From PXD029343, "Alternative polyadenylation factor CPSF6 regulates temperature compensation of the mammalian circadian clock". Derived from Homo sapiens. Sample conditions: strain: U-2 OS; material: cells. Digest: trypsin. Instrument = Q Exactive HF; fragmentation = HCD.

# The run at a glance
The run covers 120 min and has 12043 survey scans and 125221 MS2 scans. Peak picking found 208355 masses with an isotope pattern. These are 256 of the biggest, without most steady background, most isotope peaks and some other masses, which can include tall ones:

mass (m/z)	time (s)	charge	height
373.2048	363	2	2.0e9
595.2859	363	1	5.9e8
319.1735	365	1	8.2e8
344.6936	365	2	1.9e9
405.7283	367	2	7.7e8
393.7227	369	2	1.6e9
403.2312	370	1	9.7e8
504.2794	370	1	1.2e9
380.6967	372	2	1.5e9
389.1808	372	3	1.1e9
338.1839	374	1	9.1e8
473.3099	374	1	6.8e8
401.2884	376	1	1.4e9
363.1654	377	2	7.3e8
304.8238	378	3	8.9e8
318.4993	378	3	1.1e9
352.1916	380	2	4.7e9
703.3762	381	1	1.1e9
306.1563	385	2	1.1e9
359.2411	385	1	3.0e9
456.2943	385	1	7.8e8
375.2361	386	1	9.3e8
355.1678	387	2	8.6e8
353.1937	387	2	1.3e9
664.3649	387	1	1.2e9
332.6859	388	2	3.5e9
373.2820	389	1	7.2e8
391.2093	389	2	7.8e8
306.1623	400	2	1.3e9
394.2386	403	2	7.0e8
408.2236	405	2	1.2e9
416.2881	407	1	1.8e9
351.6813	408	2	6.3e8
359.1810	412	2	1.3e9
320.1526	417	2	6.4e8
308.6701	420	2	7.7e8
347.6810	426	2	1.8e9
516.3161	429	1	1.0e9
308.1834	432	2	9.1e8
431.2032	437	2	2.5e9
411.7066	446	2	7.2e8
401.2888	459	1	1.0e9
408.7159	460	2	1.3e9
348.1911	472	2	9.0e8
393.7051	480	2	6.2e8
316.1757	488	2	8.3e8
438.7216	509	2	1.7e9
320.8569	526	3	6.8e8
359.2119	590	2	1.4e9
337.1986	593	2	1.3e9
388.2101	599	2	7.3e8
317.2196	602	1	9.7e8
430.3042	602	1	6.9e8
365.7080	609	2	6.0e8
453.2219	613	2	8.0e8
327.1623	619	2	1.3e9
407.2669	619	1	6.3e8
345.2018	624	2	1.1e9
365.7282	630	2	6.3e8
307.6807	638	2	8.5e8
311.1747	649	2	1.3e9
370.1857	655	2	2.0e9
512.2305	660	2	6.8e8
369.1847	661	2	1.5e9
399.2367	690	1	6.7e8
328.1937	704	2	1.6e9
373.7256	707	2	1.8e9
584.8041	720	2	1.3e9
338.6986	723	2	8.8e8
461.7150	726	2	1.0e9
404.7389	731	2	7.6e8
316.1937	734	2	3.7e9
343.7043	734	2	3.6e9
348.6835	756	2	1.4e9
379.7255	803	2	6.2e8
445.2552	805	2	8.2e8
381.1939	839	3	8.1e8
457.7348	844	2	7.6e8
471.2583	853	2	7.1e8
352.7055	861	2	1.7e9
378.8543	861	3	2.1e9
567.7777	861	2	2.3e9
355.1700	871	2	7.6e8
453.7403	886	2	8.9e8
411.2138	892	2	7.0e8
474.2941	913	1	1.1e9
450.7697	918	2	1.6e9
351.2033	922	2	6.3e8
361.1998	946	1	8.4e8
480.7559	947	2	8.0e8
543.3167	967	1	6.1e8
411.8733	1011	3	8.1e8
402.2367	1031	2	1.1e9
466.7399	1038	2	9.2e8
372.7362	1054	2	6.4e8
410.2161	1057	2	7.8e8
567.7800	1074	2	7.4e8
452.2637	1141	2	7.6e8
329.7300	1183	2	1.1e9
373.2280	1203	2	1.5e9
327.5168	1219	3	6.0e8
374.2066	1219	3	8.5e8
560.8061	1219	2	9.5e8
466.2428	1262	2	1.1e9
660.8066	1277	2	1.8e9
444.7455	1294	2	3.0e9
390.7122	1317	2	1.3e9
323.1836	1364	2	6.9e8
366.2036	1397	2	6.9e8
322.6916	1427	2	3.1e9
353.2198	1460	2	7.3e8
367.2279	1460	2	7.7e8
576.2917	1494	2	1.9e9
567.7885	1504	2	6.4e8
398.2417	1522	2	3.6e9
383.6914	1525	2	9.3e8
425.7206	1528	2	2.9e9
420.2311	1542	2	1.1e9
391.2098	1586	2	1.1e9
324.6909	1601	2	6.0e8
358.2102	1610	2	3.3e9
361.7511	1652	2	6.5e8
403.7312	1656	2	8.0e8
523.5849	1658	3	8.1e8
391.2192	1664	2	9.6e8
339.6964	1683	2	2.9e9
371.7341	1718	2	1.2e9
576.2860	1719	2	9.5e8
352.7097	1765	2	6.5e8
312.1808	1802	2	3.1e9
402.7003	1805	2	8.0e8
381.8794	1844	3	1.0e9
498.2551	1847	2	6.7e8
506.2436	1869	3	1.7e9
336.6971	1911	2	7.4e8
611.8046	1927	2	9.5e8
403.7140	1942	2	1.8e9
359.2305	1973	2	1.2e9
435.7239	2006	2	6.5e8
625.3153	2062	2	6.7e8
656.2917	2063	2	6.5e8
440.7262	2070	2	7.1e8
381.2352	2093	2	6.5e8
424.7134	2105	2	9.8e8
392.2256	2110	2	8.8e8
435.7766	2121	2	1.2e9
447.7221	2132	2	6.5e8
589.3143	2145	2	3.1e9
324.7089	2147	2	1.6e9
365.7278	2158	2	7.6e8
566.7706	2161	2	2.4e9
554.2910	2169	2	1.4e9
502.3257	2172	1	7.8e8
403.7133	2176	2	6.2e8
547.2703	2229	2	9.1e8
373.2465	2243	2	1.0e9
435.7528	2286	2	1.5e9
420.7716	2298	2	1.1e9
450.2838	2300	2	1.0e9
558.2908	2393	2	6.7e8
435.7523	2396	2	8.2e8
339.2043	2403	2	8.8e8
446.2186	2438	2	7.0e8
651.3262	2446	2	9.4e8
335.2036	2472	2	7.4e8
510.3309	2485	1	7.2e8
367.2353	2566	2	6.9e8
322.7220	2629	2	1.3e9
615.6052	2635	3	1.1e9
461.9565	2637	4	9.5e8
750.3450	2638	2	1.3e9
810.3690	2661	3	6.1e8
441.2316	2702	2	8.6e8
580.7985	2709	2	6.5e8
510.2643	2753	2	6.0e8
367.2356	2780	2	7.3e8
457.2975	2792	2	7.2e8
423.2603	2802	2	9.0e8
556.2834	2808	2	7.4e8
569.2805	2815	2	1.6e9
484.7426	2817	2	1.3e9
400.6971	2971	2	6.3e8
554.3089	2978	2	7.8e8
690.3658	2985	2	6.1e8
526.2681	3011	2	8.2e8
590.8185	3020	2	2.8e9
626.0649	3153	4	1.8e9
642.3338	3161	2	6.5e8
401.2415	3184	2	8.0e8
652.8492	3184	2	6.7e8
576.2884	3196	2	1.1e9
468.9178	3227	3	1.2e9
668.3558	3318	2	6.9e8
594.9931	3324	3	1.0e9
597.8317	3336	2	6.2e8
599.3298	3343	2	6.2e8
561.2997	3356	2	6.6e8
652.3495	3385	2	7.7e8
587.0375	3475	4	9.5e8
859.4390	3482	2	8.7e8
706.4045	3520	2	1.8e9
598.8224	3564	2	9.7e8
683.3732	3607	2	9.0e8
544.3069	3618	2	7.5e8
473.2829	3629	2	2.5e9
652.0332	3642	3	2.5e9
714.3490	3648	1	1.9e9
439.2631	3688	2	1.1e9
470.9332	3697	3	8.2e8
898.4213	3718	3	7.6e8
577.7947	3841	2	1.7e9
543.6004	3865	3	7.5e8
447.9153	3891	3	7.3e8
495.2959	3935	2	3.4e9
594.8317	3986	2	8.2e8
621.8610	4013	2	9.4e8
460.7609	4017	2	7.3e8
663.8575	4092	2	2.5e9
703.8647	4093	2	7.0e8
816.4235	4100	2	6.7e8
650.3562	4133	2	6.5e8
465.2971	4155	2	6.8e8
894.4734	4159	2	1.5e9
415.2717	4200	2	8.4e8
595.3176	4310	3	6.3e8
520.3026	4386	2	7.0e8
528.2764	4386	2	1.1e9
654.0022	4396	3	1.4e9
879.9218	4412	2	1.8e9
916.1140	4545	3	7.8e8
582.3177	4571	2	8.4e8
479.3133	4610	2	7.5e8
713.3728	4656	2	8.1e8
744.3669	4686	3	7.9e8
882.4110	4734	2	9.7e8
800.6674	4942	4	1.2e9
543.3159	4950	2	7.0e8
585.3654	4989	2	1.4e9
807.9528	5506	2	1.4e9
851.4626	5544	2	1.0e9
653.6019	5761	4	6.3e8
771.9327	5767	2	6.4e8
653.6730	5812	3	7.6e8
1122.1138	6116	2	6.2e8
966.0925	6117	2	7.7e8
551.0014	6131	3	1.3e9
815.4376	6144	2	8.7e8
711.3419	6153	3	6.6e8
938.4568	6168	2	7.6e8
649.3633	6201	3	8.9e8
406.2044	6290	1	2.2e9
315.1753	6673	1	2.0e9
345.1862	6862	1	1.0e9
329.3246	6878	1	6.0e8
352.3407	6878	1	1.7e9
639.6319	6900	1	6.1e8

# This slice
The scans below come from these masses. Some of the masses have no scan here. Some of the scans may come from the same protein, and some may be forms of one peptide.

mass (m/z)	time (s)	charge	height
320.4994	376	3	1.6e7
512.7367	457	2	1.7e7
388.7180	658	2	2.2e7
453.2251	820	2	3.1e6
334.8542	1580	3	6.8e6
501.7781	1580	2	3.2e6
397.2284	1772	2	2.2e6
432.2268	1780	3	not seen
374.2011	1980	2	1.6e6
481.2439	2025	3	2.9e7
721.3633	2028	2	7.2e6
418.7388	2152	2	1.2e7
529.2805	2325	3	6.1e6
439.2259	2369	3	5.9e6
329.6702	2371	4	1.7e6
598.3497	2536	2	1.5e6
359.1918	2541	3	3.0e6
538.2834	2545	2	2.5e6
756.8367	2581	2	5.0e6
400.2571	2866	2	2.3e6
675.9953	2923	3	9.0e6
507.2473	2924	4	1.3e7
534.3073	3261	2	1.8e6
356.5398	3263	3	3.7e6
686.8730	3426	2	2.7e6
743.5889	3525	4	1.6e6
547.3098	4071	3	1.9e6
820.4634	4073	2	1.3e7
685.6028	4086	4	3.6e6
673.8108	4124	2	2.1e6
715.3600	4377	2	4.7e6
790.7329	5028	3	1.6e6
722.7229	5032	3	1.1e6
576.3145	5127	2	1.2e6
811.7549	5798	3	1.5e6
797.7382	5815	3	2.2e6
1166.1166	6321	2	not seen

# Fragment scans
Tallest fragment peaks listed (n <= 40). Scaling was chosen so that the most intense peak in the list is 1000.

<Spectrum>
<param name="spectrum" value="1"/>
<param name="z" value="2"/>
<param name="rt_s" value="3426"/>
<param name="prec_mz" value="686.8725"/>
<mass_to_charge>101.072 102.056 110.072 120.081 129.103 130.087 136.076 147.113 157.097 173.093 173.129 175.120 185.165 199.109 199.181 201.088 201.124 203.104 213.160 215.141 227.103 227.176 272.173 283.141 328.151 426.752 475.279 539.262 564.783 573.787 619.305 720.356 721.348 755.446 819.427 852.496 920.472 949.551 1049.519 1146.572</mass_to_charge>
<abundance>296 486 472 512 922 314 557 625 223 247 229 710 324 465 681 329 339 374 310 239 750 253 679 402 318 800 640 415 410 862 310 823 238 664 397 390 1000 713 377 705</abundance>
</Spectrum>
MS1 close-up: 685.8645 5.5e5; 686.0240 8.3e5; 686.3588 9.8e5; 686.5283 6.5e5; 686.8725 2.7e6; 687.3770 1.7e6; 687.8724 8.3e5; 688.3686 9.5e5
Matched peaks: 175.120 y1 +R, 619.305 y5, 720.356 y6 +T, 819.427 y7 +V, 920.472 y8 +T, 1049.519 y9 +E, 1146.572 y10 +P, 573.787 y10^2+, 227.176 b2 +LL, 564.783 y10-18^2+, 199.181 a2, 328.151 internal-PET, 102.056 immonium E
Possible sequences:
  LLPETVTIDSER (0.99)

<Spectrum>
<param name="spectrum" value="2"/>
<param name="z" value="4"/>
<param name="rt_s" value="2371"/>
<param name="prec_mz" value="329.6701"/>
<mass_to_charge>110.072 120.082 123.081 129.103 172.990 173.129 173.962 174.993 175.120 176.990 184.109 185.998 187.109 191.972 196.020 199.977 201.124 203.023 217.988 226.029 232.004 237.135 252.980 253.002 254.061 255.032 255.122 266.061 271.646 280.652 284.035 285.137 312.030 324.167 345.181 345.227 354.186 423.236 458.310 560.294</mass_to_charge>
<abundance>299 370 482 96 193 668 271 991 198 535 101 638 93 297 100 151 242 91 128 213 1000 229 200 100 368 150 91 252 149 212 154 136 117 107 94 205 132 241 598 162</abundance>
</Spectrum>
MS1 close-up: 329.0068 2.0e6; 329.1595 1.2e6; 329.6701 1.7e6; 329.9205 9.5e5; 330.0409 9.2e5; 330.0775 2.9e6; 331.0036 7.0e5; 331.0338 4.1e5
Matched peaks: 175.120 y1 +R, 423.236 y3 +TF, 560.294 y4 +H, 280.652 y4^2+, 354.186 y5^2+ +F, 237.135 b2 +VH, 324.167 b3 +S, 271.646 y4-18^2+, 345.181 y5-18^2+, 110.072 immonium H, 120.082 immonium F
Possible sequences:
  VHSADVFHTFR (0.99)

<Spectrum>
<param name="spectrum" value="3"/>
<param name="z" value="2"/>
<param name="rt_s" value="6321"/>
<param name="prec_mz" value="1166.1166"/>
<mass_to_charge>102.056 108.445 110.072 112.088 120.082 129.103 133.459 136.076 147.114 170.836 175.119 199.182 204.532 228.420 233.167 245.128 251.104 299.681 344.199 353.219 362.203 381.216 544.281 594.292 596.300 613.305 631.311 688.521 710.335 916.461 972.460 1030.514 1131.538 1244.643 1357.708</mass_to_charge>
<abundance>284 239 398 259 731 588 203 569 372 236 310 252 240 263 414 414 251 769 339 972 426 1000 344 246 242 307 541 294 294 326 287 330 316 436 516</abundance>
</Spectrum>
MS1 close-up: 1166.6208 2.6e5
Matched peaks: 147.114 y1 +K, 362.203 y3 +NT, 916.461 y7, 1131.538 y9 +NT, 1244.643 y10 +L, 1357.708 y11 +L, 381.216 b4, 544.281 b5 +Y, 631.311 b6 +S, 129.103 y1-18, 344.199 y3-18, 613.305 b6-18, 353.219 a4, 245.128 internal-PF, 251.104 internal-YS, 120.082 immonium F, 136.076 immonium Y
Possible sequences:
  [Gln->pyro-Glu]-QLGVYSPFVLLNTLM[Oxidation]FFNTK (0.90)

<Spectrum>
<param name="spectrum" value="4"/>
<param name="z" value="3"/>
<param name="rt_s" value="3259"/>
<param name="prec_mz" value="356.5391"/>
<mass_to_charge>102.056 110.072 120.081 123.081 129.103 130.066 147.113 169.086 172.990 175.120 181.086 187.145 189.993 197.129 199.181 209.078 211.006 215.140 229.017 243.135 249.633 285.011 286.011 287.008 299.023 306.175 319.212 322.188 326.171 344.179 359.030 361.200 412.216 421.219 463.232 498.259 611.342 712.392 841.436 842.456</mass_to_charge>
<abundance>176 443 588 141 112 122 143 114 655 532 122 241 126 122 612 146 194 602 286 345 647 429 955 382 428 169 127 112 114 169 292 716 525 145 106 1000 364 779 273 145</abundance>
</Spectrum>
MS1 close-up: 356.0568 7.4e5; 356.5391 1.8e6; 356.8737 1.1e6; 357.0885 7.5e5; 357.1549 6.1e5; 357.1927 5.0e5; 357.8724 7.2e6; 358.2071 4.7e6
Matched peaks: 175.120 y1 +R, 361.200 y2 +W, 498.259 y3 +H, 249.633 y3^2+, 611.342 y4 +I, 306.175 y4^2+, 712.392 y5 +T, 841.436 y6 +E, 421.219 y6^2+, 412.216 y6-18^2+, 199.181 a2, 187.145 internal-TI-28, 197.129 internal-TI-18, 215.140 internal-TI, 243.135 internal-LE, 102.056 immonium E, 110.072 immonium H
Possible sequences:
  LLETIHWR (0.99)

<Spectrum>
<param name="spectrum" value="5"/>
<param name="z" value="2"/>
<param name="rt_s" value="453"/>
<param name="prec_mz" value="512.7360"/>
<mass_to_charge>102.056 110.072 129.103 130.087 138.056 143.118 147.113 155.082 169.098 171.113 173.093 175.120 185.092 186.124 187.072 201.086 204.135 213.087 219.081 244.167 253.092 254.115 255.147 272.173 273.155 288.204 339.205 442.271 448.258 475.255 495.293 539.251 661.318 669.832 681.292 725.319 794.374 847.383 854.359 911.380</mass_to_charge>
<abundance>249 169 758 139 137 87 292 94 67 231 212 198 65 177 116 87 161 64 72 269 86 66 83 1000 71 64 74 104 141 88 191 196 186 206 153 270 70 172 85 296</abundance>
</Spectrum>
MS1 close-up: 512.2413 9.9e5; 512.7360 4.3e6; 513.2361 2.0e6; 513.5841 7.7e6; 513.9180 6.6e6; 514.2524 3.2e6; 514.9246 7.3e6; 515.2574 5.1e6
Matched peaks: 147.113 y1 +K, 539.251 y5, 725.319 y7 +GE, 854.359 y8 +E, 911.380 y9 +G, 171.113 b2 +LG, 129.103 y1-18, 130.087 y1-17, 475.255 y5-64, 661.318 y7-64, 847.383 y9-64, 143.118 a2, 102.056 immonium E
Possible sequences:
  LGEGEGSM[Oxidation]TK (0.99)

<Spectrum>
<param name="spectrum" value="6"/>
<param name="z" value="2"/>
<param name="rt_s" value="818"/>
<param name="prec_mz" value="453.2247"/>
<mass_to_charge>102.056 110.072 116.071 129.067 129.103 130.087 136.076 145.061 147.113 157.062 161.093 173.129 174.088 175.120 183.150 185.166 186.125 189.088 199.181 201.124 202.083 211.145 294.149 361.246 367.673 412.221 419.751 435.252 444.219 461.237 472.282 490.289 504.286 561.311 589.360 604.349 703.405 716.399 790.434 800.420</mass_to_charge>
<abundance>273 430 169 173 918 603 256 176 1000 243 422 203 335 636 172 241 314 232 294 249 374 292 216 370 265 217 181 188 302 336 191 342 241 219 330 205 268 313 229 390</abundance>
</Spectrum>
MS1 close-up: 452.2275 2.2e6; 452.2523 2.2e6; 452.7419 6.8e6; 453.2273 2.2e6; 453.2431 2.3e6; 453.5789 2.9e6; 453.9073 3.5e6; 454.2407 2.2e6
Matched peaks: 147.113 y1 +K, 294.149 y2 +M[Oxidation], 504.286 y4 +PL, 561.311 y5 +G, 129.103 y1-18, 130.087 y1-17, 444.219 precursor-18^2+
Possible sequences:
  QDTGPLM[Oxidation]K (0.99)

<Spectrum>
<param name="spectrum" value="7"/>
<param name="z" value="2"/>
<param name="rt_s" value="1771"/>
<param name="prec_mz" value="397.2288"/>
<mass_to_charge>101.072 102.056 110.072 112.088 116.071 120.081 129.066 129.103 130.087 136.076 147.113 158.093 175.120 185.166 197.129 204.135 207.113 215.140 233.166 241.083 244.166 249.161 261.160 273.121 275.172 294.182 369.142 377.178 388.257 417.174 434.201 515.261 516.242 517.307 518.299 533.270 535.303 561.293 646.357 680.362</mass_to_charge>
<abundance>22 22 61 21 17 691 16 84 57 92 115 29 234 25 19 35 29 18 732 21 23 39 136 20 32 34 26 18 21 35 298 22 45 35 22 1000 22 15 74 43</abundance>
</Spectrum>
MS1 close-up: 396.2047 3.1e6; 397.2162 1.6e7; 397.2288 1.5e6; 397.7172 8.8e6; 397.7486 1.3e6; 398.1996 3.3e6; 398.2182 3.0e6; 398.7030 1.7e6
Matched peaks: 147.113 y1 +K, 204.135 y2 +G, 275.172 y3 +A, 388.257 y4 +L, 517.307 y5 +E, 680.362 y6 +Y, 129.103 y1-18, 130.087 y1-17, 249.161 a2, 102.056 immonium E, 136.076 immonium Y
Possible sequences:
  IYELAGK (0.90)

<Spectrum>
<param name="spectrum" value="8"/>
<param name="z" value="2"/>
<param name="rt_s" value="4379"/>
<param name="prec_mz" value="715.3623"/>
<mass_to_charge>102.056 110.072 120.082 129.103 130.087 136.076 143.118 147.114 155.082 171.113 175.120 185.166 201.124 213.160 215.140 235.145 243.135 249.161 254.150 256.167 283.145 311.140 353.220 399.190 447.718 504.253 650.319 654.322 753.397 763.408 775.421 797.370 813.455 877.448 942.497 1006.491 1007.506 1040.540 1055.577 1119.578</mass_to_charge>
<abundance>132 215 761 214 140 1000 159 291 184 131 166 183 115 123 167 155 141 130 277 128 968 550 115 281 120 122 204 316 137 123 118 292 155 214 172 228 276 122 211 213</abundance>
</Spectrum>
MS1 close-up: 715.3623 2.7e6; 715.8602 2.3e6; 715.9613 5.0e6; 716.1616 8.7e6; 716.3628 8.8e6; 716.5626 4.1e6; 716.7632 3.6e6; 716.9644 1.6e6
Matched peaks: 147.114 y1 +K, 650.319 y5, 763.408 y6 +L, 877.448 y7 +N, 1006.491 y8 +E, 1119.578 y9 +L, 311.140 b2 +FY, 129.103 y1-18, 130.087 y1-17, 504.253 y4-17, 813.455 y7-64, 942.497 y8-64, 1055.577 y9-64, 283.145 a2, 215.140 internal-LE-28, 243.135 internal-LE, 102.056 immonium E, 120.082 immonium F, 136.076 immonium Y
Possible sequences:
  FYLENLEQM[Oxidation]VK (0.99)
Looks chimeric with: RPHDYQPLPGM[Oxidation]SENPSVYVPGVVSTVVPDSAHK (5+, m/z 715.96): 654.322 y6, 753.397 y7, 797.370 b6, 1007.506 b8, 1040.540 y10

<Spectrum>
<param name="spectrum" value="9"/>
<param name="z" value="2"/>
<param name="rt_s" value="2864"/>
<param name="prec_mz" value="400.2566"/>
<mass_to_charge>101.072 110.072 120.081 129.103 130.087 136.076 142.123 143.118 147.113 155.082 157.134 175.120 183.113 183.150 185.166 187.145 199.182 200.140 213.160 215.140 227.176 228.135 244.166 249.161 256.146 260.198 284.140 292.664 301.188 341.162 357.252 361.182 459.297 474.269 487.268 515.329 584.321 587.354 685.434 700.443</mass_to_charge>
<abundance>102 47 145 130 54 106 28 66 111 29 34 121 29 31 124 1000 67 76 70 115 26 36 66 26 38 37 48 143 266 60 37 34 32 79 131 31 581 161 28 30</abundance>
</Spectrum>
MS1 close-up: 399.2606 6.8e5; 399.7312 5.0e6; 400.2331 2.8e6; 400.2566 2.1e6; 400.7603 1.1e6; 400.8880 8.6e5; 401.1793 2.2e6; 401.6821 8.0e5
Matched peaks: 175.120 y1 +R, 361.182 y3 +AD, 474.269 y4 +L, 587.354 y5 +L, 700.443 y6 +L, 213.160 b2 +VL, 185.166 a2
Possible sequences:
  VLLLADR (0.90)

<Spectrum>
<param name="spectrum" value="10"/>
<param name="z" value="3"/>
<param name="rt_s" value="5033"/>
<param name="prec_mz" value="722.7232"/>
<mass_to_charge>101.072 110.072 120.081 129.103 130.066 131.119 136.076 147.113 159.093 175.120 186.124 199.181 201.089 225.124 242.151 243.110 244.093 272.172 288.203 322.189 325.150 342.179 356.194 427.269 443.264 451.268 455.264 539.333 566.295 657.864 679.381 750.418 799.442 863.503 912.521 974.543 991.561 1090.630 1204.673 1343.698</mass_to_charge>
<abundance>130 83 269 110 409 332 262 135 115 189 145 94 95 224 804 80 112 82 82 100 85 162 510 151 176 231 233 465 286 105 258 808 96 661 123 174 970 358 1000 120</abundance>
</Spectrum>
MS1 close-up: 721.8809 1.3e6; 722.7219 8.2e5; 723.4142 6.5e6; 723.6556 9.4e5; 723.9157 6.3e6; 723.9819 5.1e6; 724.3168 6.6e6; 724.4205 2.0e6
Matched peaks: 175.120 y1 +R, 272.172 y2 +P, 539.333 y5 +PGL, 199.181 a2, 101.072 immonium Q, 110.072 immonium H, 120.081 immonium F
Possible sequences:
  LLQFHVATM[Oxidation]VDNELPGLPR (0.50)
  LQLFHVATM[Oxidation]VDNELPGLPR (0.10)
  anything else (0.40)
The peaks leave doubt about the order of one residue pair.
Looks chimeric with: LQNVQIALDYLR (2+, m/z 723.42): 242.151 b2, 288.203 y2, 356.194 b3, 451.268 y3, 455.264 b4, 566.295 y4, 679.381 y5, 750.418 y6, 863.503 y7, 991.561 y8, 1090.630 y9, 1204.673 y10

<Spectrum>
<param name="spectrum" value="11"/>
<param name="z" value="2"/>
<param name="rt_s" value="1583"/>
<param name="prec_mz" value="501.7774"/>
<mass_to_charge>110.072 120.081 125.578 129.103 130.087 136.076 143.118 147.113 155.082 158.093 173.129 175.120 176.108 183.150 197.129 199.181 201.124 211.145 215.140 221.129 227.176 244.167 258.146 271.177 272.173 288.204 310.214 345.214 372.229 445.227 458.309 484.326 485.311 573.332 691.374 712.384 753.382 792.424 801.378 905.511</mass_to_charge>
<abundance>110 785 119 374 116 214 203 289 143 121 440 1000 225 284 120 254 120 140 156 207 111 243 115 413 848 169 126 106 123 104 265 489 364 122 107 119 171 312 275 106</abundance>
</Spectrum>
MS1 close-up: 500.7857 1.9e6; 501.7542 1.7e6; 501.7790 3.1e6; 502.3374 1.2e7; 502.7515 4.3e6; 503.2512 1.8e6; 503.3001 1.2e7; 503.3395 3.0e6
Matched peaks: 147.113 y1 +K, 244.167 y2 +P, 445.227 y7^2+, 227.176 b2 +IL, 129.103 y1-18, 130.087 y1-17, 310.214 b3-64, 199.181 a2, 110.072 immonium H, 120.081 immonium F
Possible sequences:
  ILM[Oxidation]HTFPK (0.99)

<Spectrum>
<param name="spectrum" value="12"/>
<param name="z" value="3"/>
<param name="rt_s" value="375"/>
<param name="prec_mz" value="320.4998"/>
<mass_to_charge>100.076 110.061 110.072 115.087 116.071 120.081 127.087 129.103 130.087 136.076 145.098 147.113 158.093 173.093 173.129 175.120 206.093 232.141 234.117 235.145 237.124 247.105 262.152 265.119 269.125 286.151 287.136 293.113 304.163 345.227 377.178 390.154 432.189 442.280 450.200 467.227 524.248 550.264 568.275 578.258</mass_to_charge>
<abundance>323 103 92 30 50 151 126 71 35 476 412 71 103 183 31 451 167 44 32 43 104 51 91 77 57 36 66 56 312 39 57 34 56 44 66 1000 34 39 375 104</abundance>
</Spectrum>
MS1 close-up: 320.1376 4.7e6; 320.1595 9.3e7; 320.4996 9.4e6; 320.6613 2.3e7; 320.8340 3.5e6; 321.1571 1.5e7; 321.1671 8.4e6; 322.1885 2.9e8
Matched peaks: 175.120 y1 +R, 232.141 y2 +G, 345.227 y3 +L, 442.280 y4 +P, 390.154 b3 +DHH, 158.093 y1-17, 110.072 immonium H
Possible sequences:
  DHHQPLGR (0.90)

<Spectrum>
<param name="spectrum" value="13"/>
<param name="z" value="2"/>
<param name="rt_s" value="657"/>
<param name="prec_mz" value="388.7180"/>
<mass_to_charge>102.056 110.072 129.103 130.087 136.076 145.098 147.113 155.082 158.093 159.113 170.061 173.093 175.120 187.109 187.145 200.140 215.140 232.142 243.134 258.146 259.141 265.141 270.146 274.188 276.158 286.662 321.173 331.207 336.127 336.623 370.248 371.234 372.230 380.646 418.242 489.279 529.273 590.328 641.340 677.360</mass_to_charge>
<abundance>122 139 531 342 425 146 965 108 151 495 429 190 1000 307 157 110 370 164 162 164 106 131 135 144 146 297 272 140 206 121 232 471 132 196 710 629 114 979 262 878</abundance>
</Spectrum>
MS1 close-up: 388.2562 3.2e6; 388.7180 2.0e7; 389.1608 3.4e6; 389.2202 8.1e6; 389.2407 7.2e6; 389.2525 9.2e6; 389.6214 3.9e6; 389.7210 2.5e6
Matched peaks: 175.120 y1 +R, 232.142 y2 +G, 331.207 y3 +V, 418.242 y4 +S, 489.279 y5 +A, 590.328 y6 +T, 677.360 y7 +S, 187.109 b2 +VS, 158.093 y1-17, 286.662 y6-18^2+, 270.146 b3-18, 159.113 a2, 145.098 internal-TA-28, 155.082 internal-TA-18, 173.093 internal-TA, 258.146 internal-ASV
Possible sequences:
  VSTASVGR (0.99)

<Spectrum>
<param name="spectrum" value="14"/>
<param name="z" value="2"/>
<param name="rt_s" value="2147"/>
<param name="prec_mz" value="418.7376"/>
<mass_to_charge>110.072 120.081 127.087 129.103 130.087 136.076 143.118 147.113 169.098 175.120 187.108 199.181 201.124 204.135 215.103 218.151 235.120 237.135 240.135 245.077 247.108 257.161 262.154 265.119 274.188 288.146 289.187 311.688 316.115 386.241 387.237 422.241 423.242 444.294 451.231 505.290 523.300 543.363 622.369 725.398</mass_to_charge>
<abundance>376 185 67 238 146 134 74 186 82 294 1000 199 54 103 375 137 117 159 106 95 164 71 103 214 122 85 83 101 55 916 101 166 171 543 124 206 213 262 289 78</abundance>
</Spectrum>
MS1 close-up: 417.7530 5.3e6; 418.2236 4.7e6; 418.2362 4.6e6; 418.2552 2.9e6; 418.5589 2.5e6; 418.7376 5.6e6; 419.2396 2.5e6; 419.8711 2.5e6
Matched peaks: 175.120 y1 +R, 451.231 y3 +EF, 201.124 b2 +TV, 386.241 b4 +KG, 120.081 immonium F
Possible sequences:
  TVKGEFR (0.30)
  EYVGIVR at M+1 (0.10)
  anything else (0.60)
Different peptides fit this precursor.

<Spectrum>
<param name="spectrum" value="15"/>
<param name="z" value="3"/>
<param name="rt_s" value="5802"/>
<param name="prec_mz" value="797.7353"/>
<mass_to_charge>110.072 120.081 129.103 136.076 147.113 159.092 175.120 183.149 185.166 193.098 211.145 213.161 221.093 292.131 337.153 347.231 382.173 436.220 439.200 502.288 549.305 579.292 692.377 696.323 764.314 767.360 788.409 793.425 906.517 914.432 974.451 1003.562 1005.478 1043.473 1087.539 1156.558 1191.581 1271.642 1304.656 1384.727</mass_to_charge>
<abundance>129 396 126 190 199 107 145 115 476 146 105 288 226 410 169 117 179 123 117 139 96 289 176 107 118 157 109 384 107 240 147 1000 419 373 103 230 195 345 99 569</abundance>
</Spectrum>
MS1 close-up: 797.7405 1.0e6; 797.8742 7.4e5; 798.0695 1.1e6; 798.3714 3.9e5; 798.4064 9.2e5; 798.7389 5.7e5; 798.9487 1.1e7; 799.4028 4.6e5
Matched peaks: 147.113 y1 +K, 347.231 y3 +SI, 1005.478 y9, 1191.581 y11 +SV, 1304.656 y12 +L, 764.314 b6, 974.451 b8 +PI, 1087.539 b9 +I, 129.103 y1-18, 136.076 immonium Y
Possible sequences:
  EYNEVEPIILSVGEEDEVSIK (0.90)
Looks chimeric with: GYAFIEFASFEDAK (2+, m/z 797.87): 221.093 b2, 292.131 b3, 439.200 b4, 696.323 y6, 767.360 y7, 914.432 y8, 1043.473 y9, 1156.558 y10

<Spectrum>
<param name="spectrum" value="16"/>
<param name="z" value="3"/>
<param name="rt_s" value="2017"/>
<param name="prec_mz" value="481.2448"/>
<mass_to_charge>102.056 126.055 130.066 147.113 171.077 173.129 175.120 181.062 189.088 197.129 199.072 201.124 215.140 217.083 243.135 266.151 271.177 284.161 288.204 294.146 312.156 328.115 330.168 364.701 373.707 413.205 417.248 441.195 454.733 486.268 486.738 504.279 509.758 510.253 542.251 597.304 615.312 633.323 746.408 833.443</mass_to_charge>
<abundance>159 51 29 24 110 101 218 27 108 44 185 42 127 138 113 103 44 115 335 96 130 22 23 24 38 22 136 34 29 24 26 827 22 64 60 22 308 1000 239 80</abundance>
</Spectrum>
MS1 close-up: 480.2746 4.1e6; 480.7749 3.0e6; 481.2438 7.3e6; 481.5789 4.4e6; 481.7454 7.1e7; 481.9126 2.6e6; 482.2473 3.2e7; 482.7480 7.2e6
Matched peaks: 175.120 y1 +R, 288.204 y2 +I, 486.738 y8^2+, 243.135 b2 +EI, 271.177 y2-17, 266.151 y4-17^2+, 454.733 y8-64^2+, 542.251 y9-17^2+, 102.056 a1, 215.140 a2
Possible sequences:
  EIVQDGDHM[Oxidation]IIR (0.90)

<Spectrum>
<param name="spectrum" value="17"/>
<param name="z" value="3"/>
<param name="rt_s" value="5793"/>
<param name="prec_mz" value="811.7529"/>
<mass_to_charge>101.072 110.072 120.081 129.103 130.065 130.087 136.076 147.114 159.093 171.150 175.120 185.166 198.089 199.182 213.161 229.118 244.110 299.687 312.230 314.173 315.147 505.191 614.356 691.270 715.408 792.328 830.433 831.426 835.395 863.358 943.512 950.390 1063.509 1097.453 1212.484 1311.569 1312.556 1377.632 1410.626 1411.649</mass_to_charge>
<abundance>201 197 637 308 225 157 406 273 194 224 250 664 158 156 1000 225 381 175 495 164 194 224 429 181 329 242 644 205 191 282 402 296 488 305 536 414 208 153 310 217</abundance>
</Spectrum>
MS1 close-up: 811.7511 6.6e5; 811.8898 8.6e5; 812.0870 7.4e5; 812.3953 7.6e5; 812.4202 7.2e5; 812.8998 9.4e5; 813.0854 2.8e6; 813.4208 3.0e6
Matched peaks: 147.114 y1 +K, 614.356 y6, 715.408 y7 +T, 830.433 y8 +D, 943.512 y9 +L, 244.110 b2 +GW, 315.147 b3 +A, 129.103 y1-18, 130.087 y1-17, 159.093 immonium W
Possible sequences:
  GWAPPGPSPSSGALDLLDTPAGLEK (0.90)

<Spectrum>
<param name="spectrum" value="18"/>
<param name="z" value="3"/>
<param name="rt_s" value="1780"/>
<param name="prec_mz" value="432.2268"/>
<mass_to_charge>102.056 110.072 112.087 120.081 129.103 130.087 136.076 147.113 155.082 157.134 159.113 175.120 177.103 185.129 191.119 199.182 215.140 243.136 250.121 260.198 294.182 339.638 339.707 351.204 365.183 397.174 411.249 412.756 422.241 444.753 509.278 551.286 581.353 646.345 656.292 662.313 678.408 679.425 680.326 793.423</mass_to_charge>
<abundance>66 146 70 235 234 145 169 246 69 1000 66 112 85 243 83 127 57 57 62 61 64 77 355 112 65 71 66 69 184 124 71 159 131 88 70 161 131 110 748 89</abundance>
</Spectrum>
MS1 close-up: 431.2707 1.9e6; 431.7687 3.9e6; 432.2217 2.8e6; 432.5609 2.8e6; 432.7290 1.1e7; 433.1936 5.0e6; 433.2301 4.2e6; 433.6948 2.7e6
Matched peaks: 147.113 y1 +K, 260.198 y2 +L, 444.753 y7^2+, 509.278 y8^2+ +E, 129.103 y1-18, 130.087 y1-17, 412.756 y7-64^2+, 250.121 a2, 102.056 immonium E, 112.087 immonium R-17, 136.076 immonium Y
Possible sequences:
  NYEVRPEM[Oxidation]LK (0.90)

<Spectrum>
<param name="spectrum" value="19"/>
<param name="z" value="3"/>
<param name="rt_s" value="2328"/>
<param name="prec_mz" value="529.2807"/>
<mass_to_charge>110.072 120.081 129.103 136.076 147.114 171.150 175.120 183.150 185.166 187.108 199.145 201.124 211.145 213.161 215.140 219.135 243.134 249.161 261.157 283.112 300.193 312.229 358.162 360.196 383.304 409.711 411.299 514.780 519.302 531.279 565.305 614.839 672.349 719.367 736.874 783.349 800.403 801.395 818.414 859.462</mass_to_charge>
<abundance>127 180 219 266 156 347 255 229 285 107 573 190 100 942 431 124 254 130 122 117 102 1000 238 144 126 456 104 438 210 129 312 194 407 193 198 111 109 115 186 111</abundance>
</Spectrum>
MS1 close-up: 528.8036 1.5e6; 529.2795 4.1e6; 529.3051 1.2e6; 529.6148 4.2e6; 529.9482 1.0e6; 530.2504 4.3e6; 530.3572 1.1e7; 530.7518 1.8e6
Matched peaks: 175.120 y1 +R, 519.302 y4 +STR, 818.414 y7 +PSD, 409.711 y7^2+, 514.780 y9^2+ +PI, 565.305 y10^2+ +T, 614.839 y11^2+ +V, 672.349 y12^2+ +D, 736.874 y13^2+ +E, 243.134 b2 +IE, 358.162 b3 +D, 800.403 y7-18, 801.395 y7-17, 215.140 a2
Possible sequences:
  IEDVTPIPSDSTRR (0.99)

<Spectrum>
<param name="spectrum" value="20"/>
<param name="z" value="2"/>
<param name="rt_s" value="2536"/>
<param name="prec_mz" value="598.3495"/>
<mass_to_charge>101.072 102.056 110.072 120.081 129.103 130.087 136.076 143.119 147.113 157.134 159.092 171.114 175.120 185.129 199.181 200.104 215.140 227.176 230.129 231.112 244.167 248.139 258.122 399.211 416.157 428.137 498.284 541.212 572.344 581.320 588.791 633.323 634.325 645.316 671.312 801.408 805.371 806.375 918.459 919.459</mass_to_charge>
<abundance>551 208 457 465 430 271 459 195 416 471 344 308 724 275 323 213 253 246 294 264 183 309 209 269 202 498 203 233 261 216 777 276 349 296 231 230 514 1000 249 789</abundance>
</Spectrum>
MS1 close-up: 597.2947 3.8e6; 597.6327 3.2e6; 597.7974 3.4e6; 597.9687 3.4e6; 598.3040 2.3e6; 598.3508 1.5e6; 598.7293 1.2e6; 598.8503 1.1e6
Matched peaks: 147.113 y1 +K, 572.344 y5, 227.176 b2 +LL, 129.103 y1-18, 130.087 y1-17, 199.181 a2, 110.072 immonium H
Possible sequences:
  LLLM[Oxidation]HPNLTK (0.90)

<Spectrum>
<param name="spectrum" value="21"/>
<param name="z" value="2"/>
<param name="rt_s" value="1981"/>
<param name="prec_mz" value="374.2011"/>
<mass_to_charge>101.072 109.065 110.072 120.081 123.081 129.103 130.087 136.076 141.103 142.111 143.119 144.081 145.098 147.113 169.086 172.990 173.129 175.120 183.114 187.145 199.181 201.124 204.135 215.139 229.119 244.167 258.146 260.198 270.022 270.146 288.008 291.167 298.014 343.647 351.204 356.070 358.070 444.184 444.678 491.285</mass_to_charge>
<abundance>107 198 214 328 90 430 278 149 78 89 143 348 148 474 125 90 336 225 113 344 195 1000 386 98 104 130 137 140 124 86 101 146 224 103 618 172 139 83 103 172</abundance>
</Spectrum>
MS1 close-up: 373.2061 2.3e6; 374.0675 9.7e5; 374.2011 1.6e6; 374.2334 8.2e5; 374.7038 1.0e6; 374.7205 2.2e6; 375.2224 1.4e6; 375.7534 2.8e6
Matched peaks: no assignments
Possible sequences: unknown

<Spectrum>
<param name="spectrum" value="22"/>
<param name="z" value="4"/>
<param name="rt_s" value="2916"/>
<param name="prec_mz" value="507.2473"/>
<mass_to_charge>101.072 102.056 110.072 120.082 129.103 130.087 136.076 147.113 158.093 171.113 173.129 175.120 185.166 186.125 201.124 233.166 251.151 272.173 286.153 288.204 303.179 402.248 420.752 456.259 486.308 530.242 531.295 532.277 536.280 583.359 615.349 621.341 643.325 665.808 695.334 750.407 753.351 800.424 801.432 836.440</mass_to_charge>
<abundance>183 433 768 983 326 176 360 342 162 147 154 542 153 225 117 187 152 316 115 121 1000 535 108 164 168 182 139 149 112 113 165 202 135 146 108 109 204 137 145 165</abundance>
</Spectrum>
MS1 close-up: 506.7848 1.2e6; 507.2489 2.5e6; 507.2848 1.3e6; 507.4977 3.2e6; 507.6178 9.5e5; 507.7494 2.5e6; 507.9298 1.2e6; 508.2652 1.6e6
Matched peaks: 175.120 y1 +R, 303.179 y3 +GA, 402.248 y4 +V, 531.295 y5 +E, 158.093 y1-17, 286.153 y3-17, 665.808 b12-18^2+, 186.125 a2, 251.151 internal-LH, 102.056 immonium E, 110.072 immonium H, 120.082 immonium F
Possible sequences:
  NVHM[Oxidation]NDNVLHSAFEVGAR (0.90)
Looks chimeric with: RM[Oxidation]PELETLEIM[Oxidation]K (3+, m/z 507.93): 147.113 y1, 530.242 b4, 536.280 y4, 643.325 b5, 750.407 y6

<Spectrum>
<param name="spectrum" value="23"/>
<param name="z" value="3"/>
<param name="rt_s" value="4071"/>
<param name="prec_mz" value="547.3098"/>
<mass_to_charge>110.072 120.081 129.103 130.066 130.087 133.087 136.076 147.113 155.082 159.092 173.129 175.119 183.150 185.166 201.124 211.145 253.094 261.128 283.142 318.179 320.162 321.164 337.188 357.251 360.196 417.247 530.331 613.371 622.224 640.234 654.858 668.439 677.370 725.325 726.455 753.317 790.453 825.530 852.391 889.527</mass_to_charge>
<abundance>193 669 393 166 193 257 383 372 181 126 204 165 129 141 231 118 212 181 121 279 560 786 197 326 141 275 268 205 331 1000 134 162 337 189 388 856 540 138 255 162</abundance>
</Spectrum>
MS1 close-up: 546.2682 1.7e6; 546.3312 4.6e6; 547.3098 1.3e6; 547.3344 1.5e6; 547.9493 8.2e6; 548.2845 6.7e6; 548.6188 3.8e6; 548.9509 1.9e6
Matched peaks: 147.113 y1 +K, 357.251 y3 +PL, 668.439 y6 +PIT, 201.124 b2 +IS, 129.103 y1-18, 130.087 y1-17, 654.858 y13-18^2+, 173.129 a2
Possible sequences:
  ISLPGQM[Oxidation]AGTPITPLK (0.90)
Looks chimeric with: DHADSNIVIM[Oxidation]LVGNK (3+, m/z 547.95): 253.094 b2, 318.179 y3, 417.247 y4, 530.331 y5, 640.234 b6, 677.370 y6, 753.317 b7, 790.453 y7

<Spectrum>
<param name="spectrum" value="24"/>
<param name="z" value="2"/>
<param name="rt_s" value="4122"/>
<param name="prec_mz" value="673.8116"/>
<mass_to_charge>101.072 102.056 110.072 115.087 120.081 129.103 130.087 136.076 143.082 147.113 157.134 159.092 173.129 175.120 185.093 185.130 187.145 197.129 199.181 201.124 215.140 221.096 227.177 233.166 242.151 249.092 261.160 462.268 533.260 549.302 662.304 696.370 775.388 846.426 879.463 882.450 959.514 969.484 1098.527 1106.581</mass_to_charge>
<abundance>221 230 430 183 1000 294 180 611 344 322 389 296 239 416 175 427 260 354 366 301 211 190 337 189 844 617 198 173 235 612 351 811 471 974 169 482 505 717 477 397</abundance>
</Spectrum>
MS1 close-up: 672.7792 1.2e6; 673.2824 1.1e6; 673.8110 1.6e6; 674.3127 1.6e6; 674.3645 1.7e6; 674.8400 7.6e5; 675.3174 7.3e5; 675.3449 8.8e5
Matched peaks: 175.120 y1 +R, 462.268 y4 +SLS, 549.302 y5 +S, 696.370 y6 +F, 882.450 y7 +W, 969.484 y8 +S, 1098.527 y9 +E, 249.092 b2 +M[Oxidation]T, 185.093 b2-64, 221.096 a2, 102.056 immonium E, 120.081 immonium F, 159.092 immonium W
Possible sequences:
  M[Oxidation]TESWFSSLSR (0.99)
Looks chimeric with: AAVFLALEEQEK (2+, m/z 674.37): 143.082 b2, 147.113 y1, 242.151 b3, 533.260 y4, 662.304 y5, 775.388 y6, 846.426 y7, 959.514 y8, 1106.581 y9

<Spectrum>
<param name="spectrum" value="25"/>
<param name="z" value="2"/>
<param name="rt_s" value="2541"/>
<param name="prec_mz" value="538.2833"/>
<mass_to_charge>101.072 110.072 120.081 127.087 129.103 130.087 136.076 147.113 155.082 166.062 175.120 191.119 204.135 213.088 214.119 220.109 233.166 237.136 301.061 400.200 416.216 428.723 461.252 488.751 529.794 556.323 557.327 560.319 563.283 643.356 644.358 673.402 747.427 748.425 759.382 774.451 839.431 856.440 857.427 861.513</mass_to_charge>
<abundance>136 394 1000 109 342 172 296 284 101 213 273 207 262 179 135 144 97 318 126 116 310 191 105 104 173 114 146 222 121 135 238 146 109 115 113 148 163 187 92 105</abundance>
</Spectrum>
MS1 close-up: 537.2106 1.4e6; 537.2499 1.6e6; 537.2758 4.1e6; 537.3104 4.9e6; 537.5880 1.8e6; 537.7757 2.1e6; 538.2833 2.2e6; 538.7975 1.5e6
Matched peaks: 147.113 y1 +K, 204.135 y2 +G, 416.216 y4 +PD, 563.283 y5 +F, 839.431 y7 +YL, 488.751 y8^2+ +H, 237.136 b2 +VH, 400.200 b3 +Y, 129.103 y1-18, 130.087 y1-17, 213.088 internal-PD, 110.072 immonium H, 120.081 immonium F, 136.076 immonium Y
Possible sequences:
  VHYLFPDGK (0.99)

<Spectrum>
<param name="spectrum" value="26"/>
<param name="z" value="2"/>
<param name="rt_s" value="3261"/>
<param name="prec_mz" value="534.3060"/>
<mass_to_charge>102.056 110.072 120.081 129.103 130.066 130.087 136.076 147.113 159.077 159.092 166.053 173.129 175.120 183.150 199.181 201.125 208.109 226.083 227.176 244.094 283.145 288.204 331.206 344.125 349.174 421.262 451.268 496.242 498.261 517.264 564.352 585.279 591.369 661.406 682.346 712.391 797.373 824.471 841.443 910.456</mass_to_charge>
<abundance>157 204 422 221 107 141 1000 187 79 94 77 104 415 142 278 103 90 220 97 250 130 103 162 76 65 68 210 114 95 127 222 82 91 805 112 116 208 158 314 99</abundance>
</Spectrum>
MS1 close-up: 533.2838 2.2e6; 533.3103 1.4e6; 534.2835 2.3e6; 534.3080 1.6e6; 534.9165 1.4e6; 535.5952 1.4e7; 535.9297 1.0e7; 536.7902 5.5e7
The same neutral mass as scan 4, in a different charge state and at about the same time. The peaks in common include scan 4's y1, y3, y5 and y6.
Matched peaks: 175.120 y1 +R, 498.261 y3 +HW, 712.391 y5 +TI, 841.443 y6 +E, 227.176 b2 +LL, 199.181 a2, 102.056 immonium E, 110.072 immonium H, 159.092 immonium W
Possible sequences:
  LLETIHWR (0.99)
Looks chimeric with: ASLDSVFSDK (2+, m/z 534.77): 147.113 y1, 159.077 b2, 349.174 y3, 496.242 y4, 682.346 y6, 797.373 y7, 910.456 y8

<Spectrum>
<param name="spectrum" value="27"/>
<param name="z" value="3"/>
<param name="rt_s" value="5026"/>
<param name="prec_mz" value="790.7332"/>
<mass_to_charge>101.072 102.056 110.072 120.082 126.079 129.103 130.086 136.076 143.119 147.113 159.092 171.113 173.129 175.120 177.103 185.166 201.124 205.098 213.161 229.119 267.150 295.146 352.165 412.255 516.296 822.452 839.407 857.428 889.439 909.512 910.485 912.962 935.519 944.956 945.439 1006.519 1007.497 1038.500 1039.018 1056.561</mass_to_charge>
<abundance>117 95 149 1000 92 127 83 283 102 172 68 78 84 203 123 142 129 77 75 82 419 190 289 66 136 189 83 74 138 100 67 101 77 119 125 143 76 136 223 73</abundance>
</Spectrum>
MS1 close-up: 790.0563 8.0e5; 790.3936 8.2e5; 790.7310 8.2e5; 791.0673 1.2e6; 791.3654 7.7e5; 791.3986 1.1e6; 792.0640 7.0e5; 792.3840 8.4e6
Matched peaks: 175.120 y1 +R, 822.452 y7, 935.519 y8 +L, 889.439 y15^2+, 1038.500 y18^2+ +GLQ, 295.146 b2 +FF, 352.165 b3 +G, 944.956 y16-17^2+, 1006.519 y18-64^2+, 267.150 a2, 143.119 internal-GL-28, 171.113 internal-GL, 173.129 internal-LS-28, 177.103 internal-FG-28, 201.124 internal-LS, 205.098 internal-FG, 101.072 immonium Q, 102.056 immonium E, 110.072 immonium H, 120.082 immonium F
Possible sequences:
  FFGLQTAEEHM[Oxidation]QLSFTNVVR (0.90)

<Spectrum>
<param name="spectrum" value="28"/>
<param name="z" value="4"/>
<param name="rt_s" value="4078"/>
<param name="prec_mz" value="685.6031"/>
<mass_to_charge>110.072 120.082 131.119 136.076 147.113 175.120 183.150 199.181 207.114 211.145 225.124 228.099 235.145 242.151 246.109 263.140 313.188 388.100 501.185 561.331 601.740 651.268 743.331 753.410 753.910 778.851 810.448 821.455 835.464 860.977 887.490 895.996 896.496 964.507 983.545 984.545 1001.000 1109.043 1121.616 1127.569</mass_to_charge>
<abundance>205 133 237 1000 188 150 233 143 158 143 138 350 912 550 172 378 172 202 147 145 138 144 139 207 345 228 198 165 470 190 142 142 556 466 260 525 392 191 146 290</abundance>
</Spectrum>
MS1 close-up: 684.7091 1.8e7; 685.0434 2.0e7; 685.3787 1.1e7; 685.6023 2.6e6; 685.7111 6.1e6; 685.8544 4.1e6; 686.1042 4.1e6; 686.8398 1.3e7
Matched peaks: 175.120 y1 +R, 821.455 y7, 1001.000 y17^2+, 1109.043 y19^2+ +SE, 242.151 b2 +LQ, 313.188 b3 +A, 225.124 b2-17, 110.072 immonium H, 136.076 immonium Y
Possible sequences:
  LQAPLSEPTLSQHTHDYPYSLVSR (0.90)

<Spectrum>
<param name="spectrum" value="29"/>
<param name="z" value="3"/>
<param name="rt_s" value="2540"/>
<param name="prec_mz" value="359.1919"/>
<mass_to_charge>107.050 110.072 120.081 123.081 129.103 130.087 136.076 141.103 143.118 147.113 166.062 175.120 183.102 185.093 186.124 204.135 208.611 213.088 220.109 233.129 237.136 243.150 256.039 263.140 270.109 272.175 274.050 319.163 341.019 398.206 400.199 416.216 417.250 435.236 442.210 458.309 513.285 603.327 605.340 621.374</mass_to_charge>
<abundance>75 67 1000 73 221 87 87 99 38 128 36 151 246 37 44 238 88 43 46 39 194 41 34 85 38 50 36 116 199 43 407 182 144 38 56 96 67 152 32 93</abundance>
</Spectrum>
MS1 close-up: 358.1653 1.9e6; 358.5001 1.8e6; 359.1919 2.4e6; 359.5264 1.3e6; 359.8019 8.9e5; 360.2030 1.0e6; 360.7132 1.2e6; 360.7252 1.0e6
Same neutral mass as scan 25, in a different charge state and at about the same time. Shared peaks include that scan's b2, b3, y1, y2 and y4.
Matched peaks: 147.113 y1 +K, 204.135 y2 +G, 319.163 y3 +D, 416.216 y4 +P, 208.611 y4^2+, 237.136 b2 +VH, 400.199 b3 +Y, 513.285 b4 +L, 129.103 y1-18, 130.087 y1-17, 186.124 y2-18, 398.206 y4-18, 185.093 internal-PD-28, 213.088 internal-PD, 270.109 internal-PDG, 110.072 immonium H, 120.081 immonium F, 136.076 immonium Y
Possible sequences:
  VHYLFPDGK (0.99)

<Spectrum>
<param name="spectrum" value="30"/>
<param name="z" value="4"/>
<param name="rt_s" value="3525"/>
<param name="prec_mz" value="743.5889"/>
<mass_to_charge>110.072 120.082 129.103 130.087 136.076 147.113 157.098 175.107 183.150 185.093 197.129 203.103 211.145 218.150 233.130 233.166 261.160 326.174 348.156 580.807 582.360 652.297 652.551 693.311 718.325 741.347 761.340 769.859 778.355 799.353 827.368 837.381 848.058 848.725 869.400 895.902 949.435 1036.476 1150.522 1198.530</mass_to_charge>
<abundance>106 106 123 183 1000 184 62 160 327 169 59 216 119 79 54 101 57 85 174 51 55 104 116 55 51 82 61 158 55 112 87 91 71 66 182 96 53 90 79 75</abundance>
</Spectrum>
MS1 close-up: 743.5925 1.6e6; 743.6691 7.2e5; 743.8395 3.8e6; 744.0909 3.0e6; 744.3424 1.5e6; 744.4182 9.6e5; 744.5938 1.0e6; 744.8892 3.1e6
Matched peaks: 147.113 y1 +K, 218.150 y2 +A, 949.435 y8, 1036.476 y9 +S, 1150.522 y10 +N, 741.347 y13^2+ +PPH, 769.859 y14^2+ +G, 827.368 y15^2+ +N[Deamidated], 895.902 y16^2+ +H, 1198.530 y21^2+, 799.353 y21^3+, 869.400 y23^3+ +PI, 652.297 y23^4+, 718.325 y25^4+ +TY, 203.103 b2 +TT, 129.103 y1-18, 130.087 y1-17, 761.340 y14-17^2+, 185.093 b2-18, 348.156 b3-18, 175.107 a2, 183.150 internal-PI-28, 211.145 internal-PI, 326.174 internal-PID, 110.072 immonium H, 120.082 immonium F, 136.076 immonium Y, 652.551 y23^4+ iso1
Possible sequences:
  TTYPIDETM[Oxidation]IHN[Deamidated]GPPHNSNFGYSYAK (0.90)

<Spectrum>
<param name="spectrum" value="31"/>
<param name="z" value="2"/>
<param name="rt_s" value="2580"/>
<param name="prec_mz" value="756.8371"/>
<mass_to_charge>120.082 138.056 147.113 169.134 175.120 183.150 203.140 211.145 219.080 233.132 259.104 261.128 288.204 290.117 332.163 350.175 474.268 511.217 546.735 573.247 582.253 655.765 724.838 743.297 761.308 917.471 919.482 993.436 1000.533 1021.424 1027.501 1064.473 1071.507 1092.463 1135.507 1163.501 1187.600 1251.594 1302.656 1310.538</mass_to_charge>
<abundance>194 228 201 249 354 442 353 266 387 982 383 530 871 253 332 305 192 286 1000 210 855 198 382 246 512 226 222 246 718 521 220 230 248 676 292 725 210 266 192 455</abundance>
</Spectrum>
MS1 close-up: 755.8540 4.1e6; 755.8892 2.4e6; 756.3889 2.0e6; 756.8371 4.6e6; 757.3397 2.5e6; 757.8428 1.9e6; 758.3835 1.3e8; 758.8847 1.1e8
Matched peaks: 203.140 y2 +LA, 350.175 y3 +M[Oxidation], 761.308 b7, 1021.424 b9 +PY, 511.217 b9^2+, 1092.463 b10 +A, 546.735 b10^2+, 1163.501 b11 +A, 582.253 b11^2+, 1310.538 b12 +M[Oxidation], 332.163 y3-18, 743.297 b7-18, 573.247 b11-18^2+, 993.436 a9, 1064.473 a10, 1135.507 a11, 724.838 precursor-64^2+, 219.080 internal-AM[Oxidation], 233.132 internal-M[Oxidation]L-28, 261.128 internal-M[Oxidation]L, 290.117 internal-AAM[Oxidation]
Possible sequences:
  ADRDESSPYAAM[Oxidation]LA (0.90)

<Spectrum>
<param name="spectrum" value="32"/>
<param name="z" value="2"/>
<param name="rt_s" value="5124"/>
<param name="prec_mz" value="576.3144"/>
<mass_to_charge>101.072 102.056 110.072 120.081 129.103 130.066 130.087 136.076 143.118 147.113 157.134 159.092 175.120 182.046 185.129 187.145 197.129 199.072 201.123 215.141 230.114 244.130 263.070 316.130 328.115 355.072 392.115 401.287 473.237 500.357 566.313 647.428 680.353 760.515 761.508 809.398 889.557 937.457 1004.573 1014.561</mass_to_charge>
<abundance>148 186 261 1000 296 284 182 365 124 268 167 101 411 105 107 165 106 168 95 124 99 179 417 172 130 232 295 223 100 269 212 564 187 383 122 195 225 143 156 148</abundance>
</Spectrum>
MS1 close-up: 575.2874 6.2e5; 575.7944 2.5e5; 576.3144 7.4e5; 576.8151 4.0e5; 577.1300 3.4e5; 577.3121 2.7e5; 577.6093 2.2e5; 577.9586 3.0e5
Matched peaks: 175.120 y1 +R, 401.287 y3 +LI, 500.357 y4 +V, 647.428 y5 +F, 760.515 y6 +L, 889.557 y7 +E, 1004.573 y8 +D, 263.070 b2 +M[Oxidation]D, 392.115 b3 +E, 199.072 b2-64, 328.115 b3-64, 102.056 immonium E, 120.081 immonium F
Possible sequences:
  M[Oxidation]DELFVLIR (0.99)

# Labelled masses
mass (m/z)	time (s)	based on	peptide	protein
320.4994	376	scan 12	DHHQPLGR	NOP2
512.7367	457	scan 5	LGEGEGSM[Oxidation]TK	SNX5 (or a close relative)
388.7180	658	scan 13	VSTASVGR	RRS1
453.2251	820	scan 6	QDTGPLM[Oxidation]K	POLR2A
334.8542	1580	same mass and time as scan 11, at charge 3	ILM[Oxidation]HTFPK	NOC3L
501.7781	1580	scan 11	ILM[Oxidation]HTFPK	NOC3L
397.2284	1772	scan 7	IYELAGK	CHD1L
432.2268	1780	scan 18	NYEVRPEM[Oxidation]LK	NOC3L
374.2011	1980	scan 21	no label	-
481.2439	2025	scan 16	EIVQDGDHM[Oxidation]IIR	RBP1
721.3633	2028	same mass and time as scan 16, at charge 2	EIVQDGDHM[Oxidation]IIR	RBP1
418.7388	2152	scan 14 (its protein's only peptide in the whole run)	TVKGEFR (only a guess)	TTN, if the peptide is right (rests on one peptide)
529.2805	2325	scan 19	IEDVTPIPSDSTRR	RPS14
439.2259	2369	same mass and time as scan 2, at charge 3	VHSADVFHTFR	PTGIS
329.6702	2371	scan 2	VHSADVFHTFR	PTGIS
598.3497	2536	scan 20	LLLM[Oxidation]HPNLTK	TMEM214
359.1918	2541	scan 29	VHYLFPDGK	DPCD
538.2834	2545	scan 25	VHYLFPDGK	DPCD
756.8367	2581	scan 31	ADRDESSPYAAM[Oxidation]LA	RPS14
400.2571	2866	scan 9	VLLLADR	CTNNAL1
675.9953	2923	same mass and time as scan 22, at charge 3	NVHM[Oxidation]NDNVLHSAFEVGAR	GFUS
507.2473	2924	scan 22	NVHM[Oxidation]NDNVLHSAFEVGAR	GFUS
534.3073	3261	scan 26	LLETIHWR	ZMYM3
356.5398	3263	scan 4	LLETIHWR	ZMYM3
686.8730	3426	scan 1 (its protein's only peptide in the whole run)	LLPETVTIDSER	C17orf75 (rests on one peptide)
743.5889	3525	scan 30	TTYPIDETM[Oxidation]IHN[Deamidated]GPPHNSNFGYSYAK	GFUS
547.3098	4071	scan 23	ISLPGQM[Oxidation]AGTPITPLK	GORASP2
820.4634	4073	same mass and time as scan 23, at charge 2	ISLPGQM[Oxidation]AGTPITPLK	GORASP2
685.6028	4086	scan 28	LQAPLSEPTLSQHTHDYPYSLVSR	TMEM214
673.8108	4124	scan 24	M[Oxidation]TESWFSSLSR	PSMD5
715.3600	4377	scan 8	FYLENLEQM[Oxidation]VK	NOC3L
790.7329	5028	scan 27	FFGLQTAEEHM[Oxidation]QLSFTNVVR	ZMYM3
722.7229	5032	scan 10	LLQFHVATM[Oxidation]VDNELPGLPR (uncertain)	POLR2A, if the peptide is right
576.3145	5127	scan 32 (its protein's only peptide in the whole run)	M[Oxidation]DELFVLIR	MIF4GD (rests on one peptide)
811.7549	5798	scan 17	GWAPPGPSPSSGALDLLDTPAGLEK	ZMYM3
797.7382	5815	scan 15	EYNEVEPIILSVGEEDEVSIK	GFUS
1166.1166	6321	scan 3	[Gln->pyro-Glu]-QLGVYSPFVLLNTLM[Oxidation]FFNTK	ZMYM3

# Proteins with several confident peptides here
- Scans 3, 4, 17, 26 and 27: 4 peptides of Zinc finger MYM-type protein 3 (ZMYM3, Q14202). These scans cover residues 44-68, 729-736 and 1199-1238 of its 1370 residues.
- Scans 8, 11 and 18: 3 peptides of Nucleolar complex protein 3 homolog (NOC3L, Q8WTT2). These scans cover residues 307-317, 413-422 and 651-658 of its 800 residues.
- Scans 15, 22 and 30: 3 peptides of GDP-L-fucose synthase (GFUS, Q13630). These scans cover residues 90-107, 122-147 and 233-253 of its 321 residues.
- Scans 19 and 31: 2 peptides of Small ribosomal subunit protein uS11 (RPS14, P62263). These scans cover residues 64-77 and 129-142 of its 151 residues.
- Scans 20 and 28: 2 peptides of Transmembrane protein 214 (TMEM214, Q6NUQ4). These scans cover residues 153-176 and 301-310 of its 689 residues.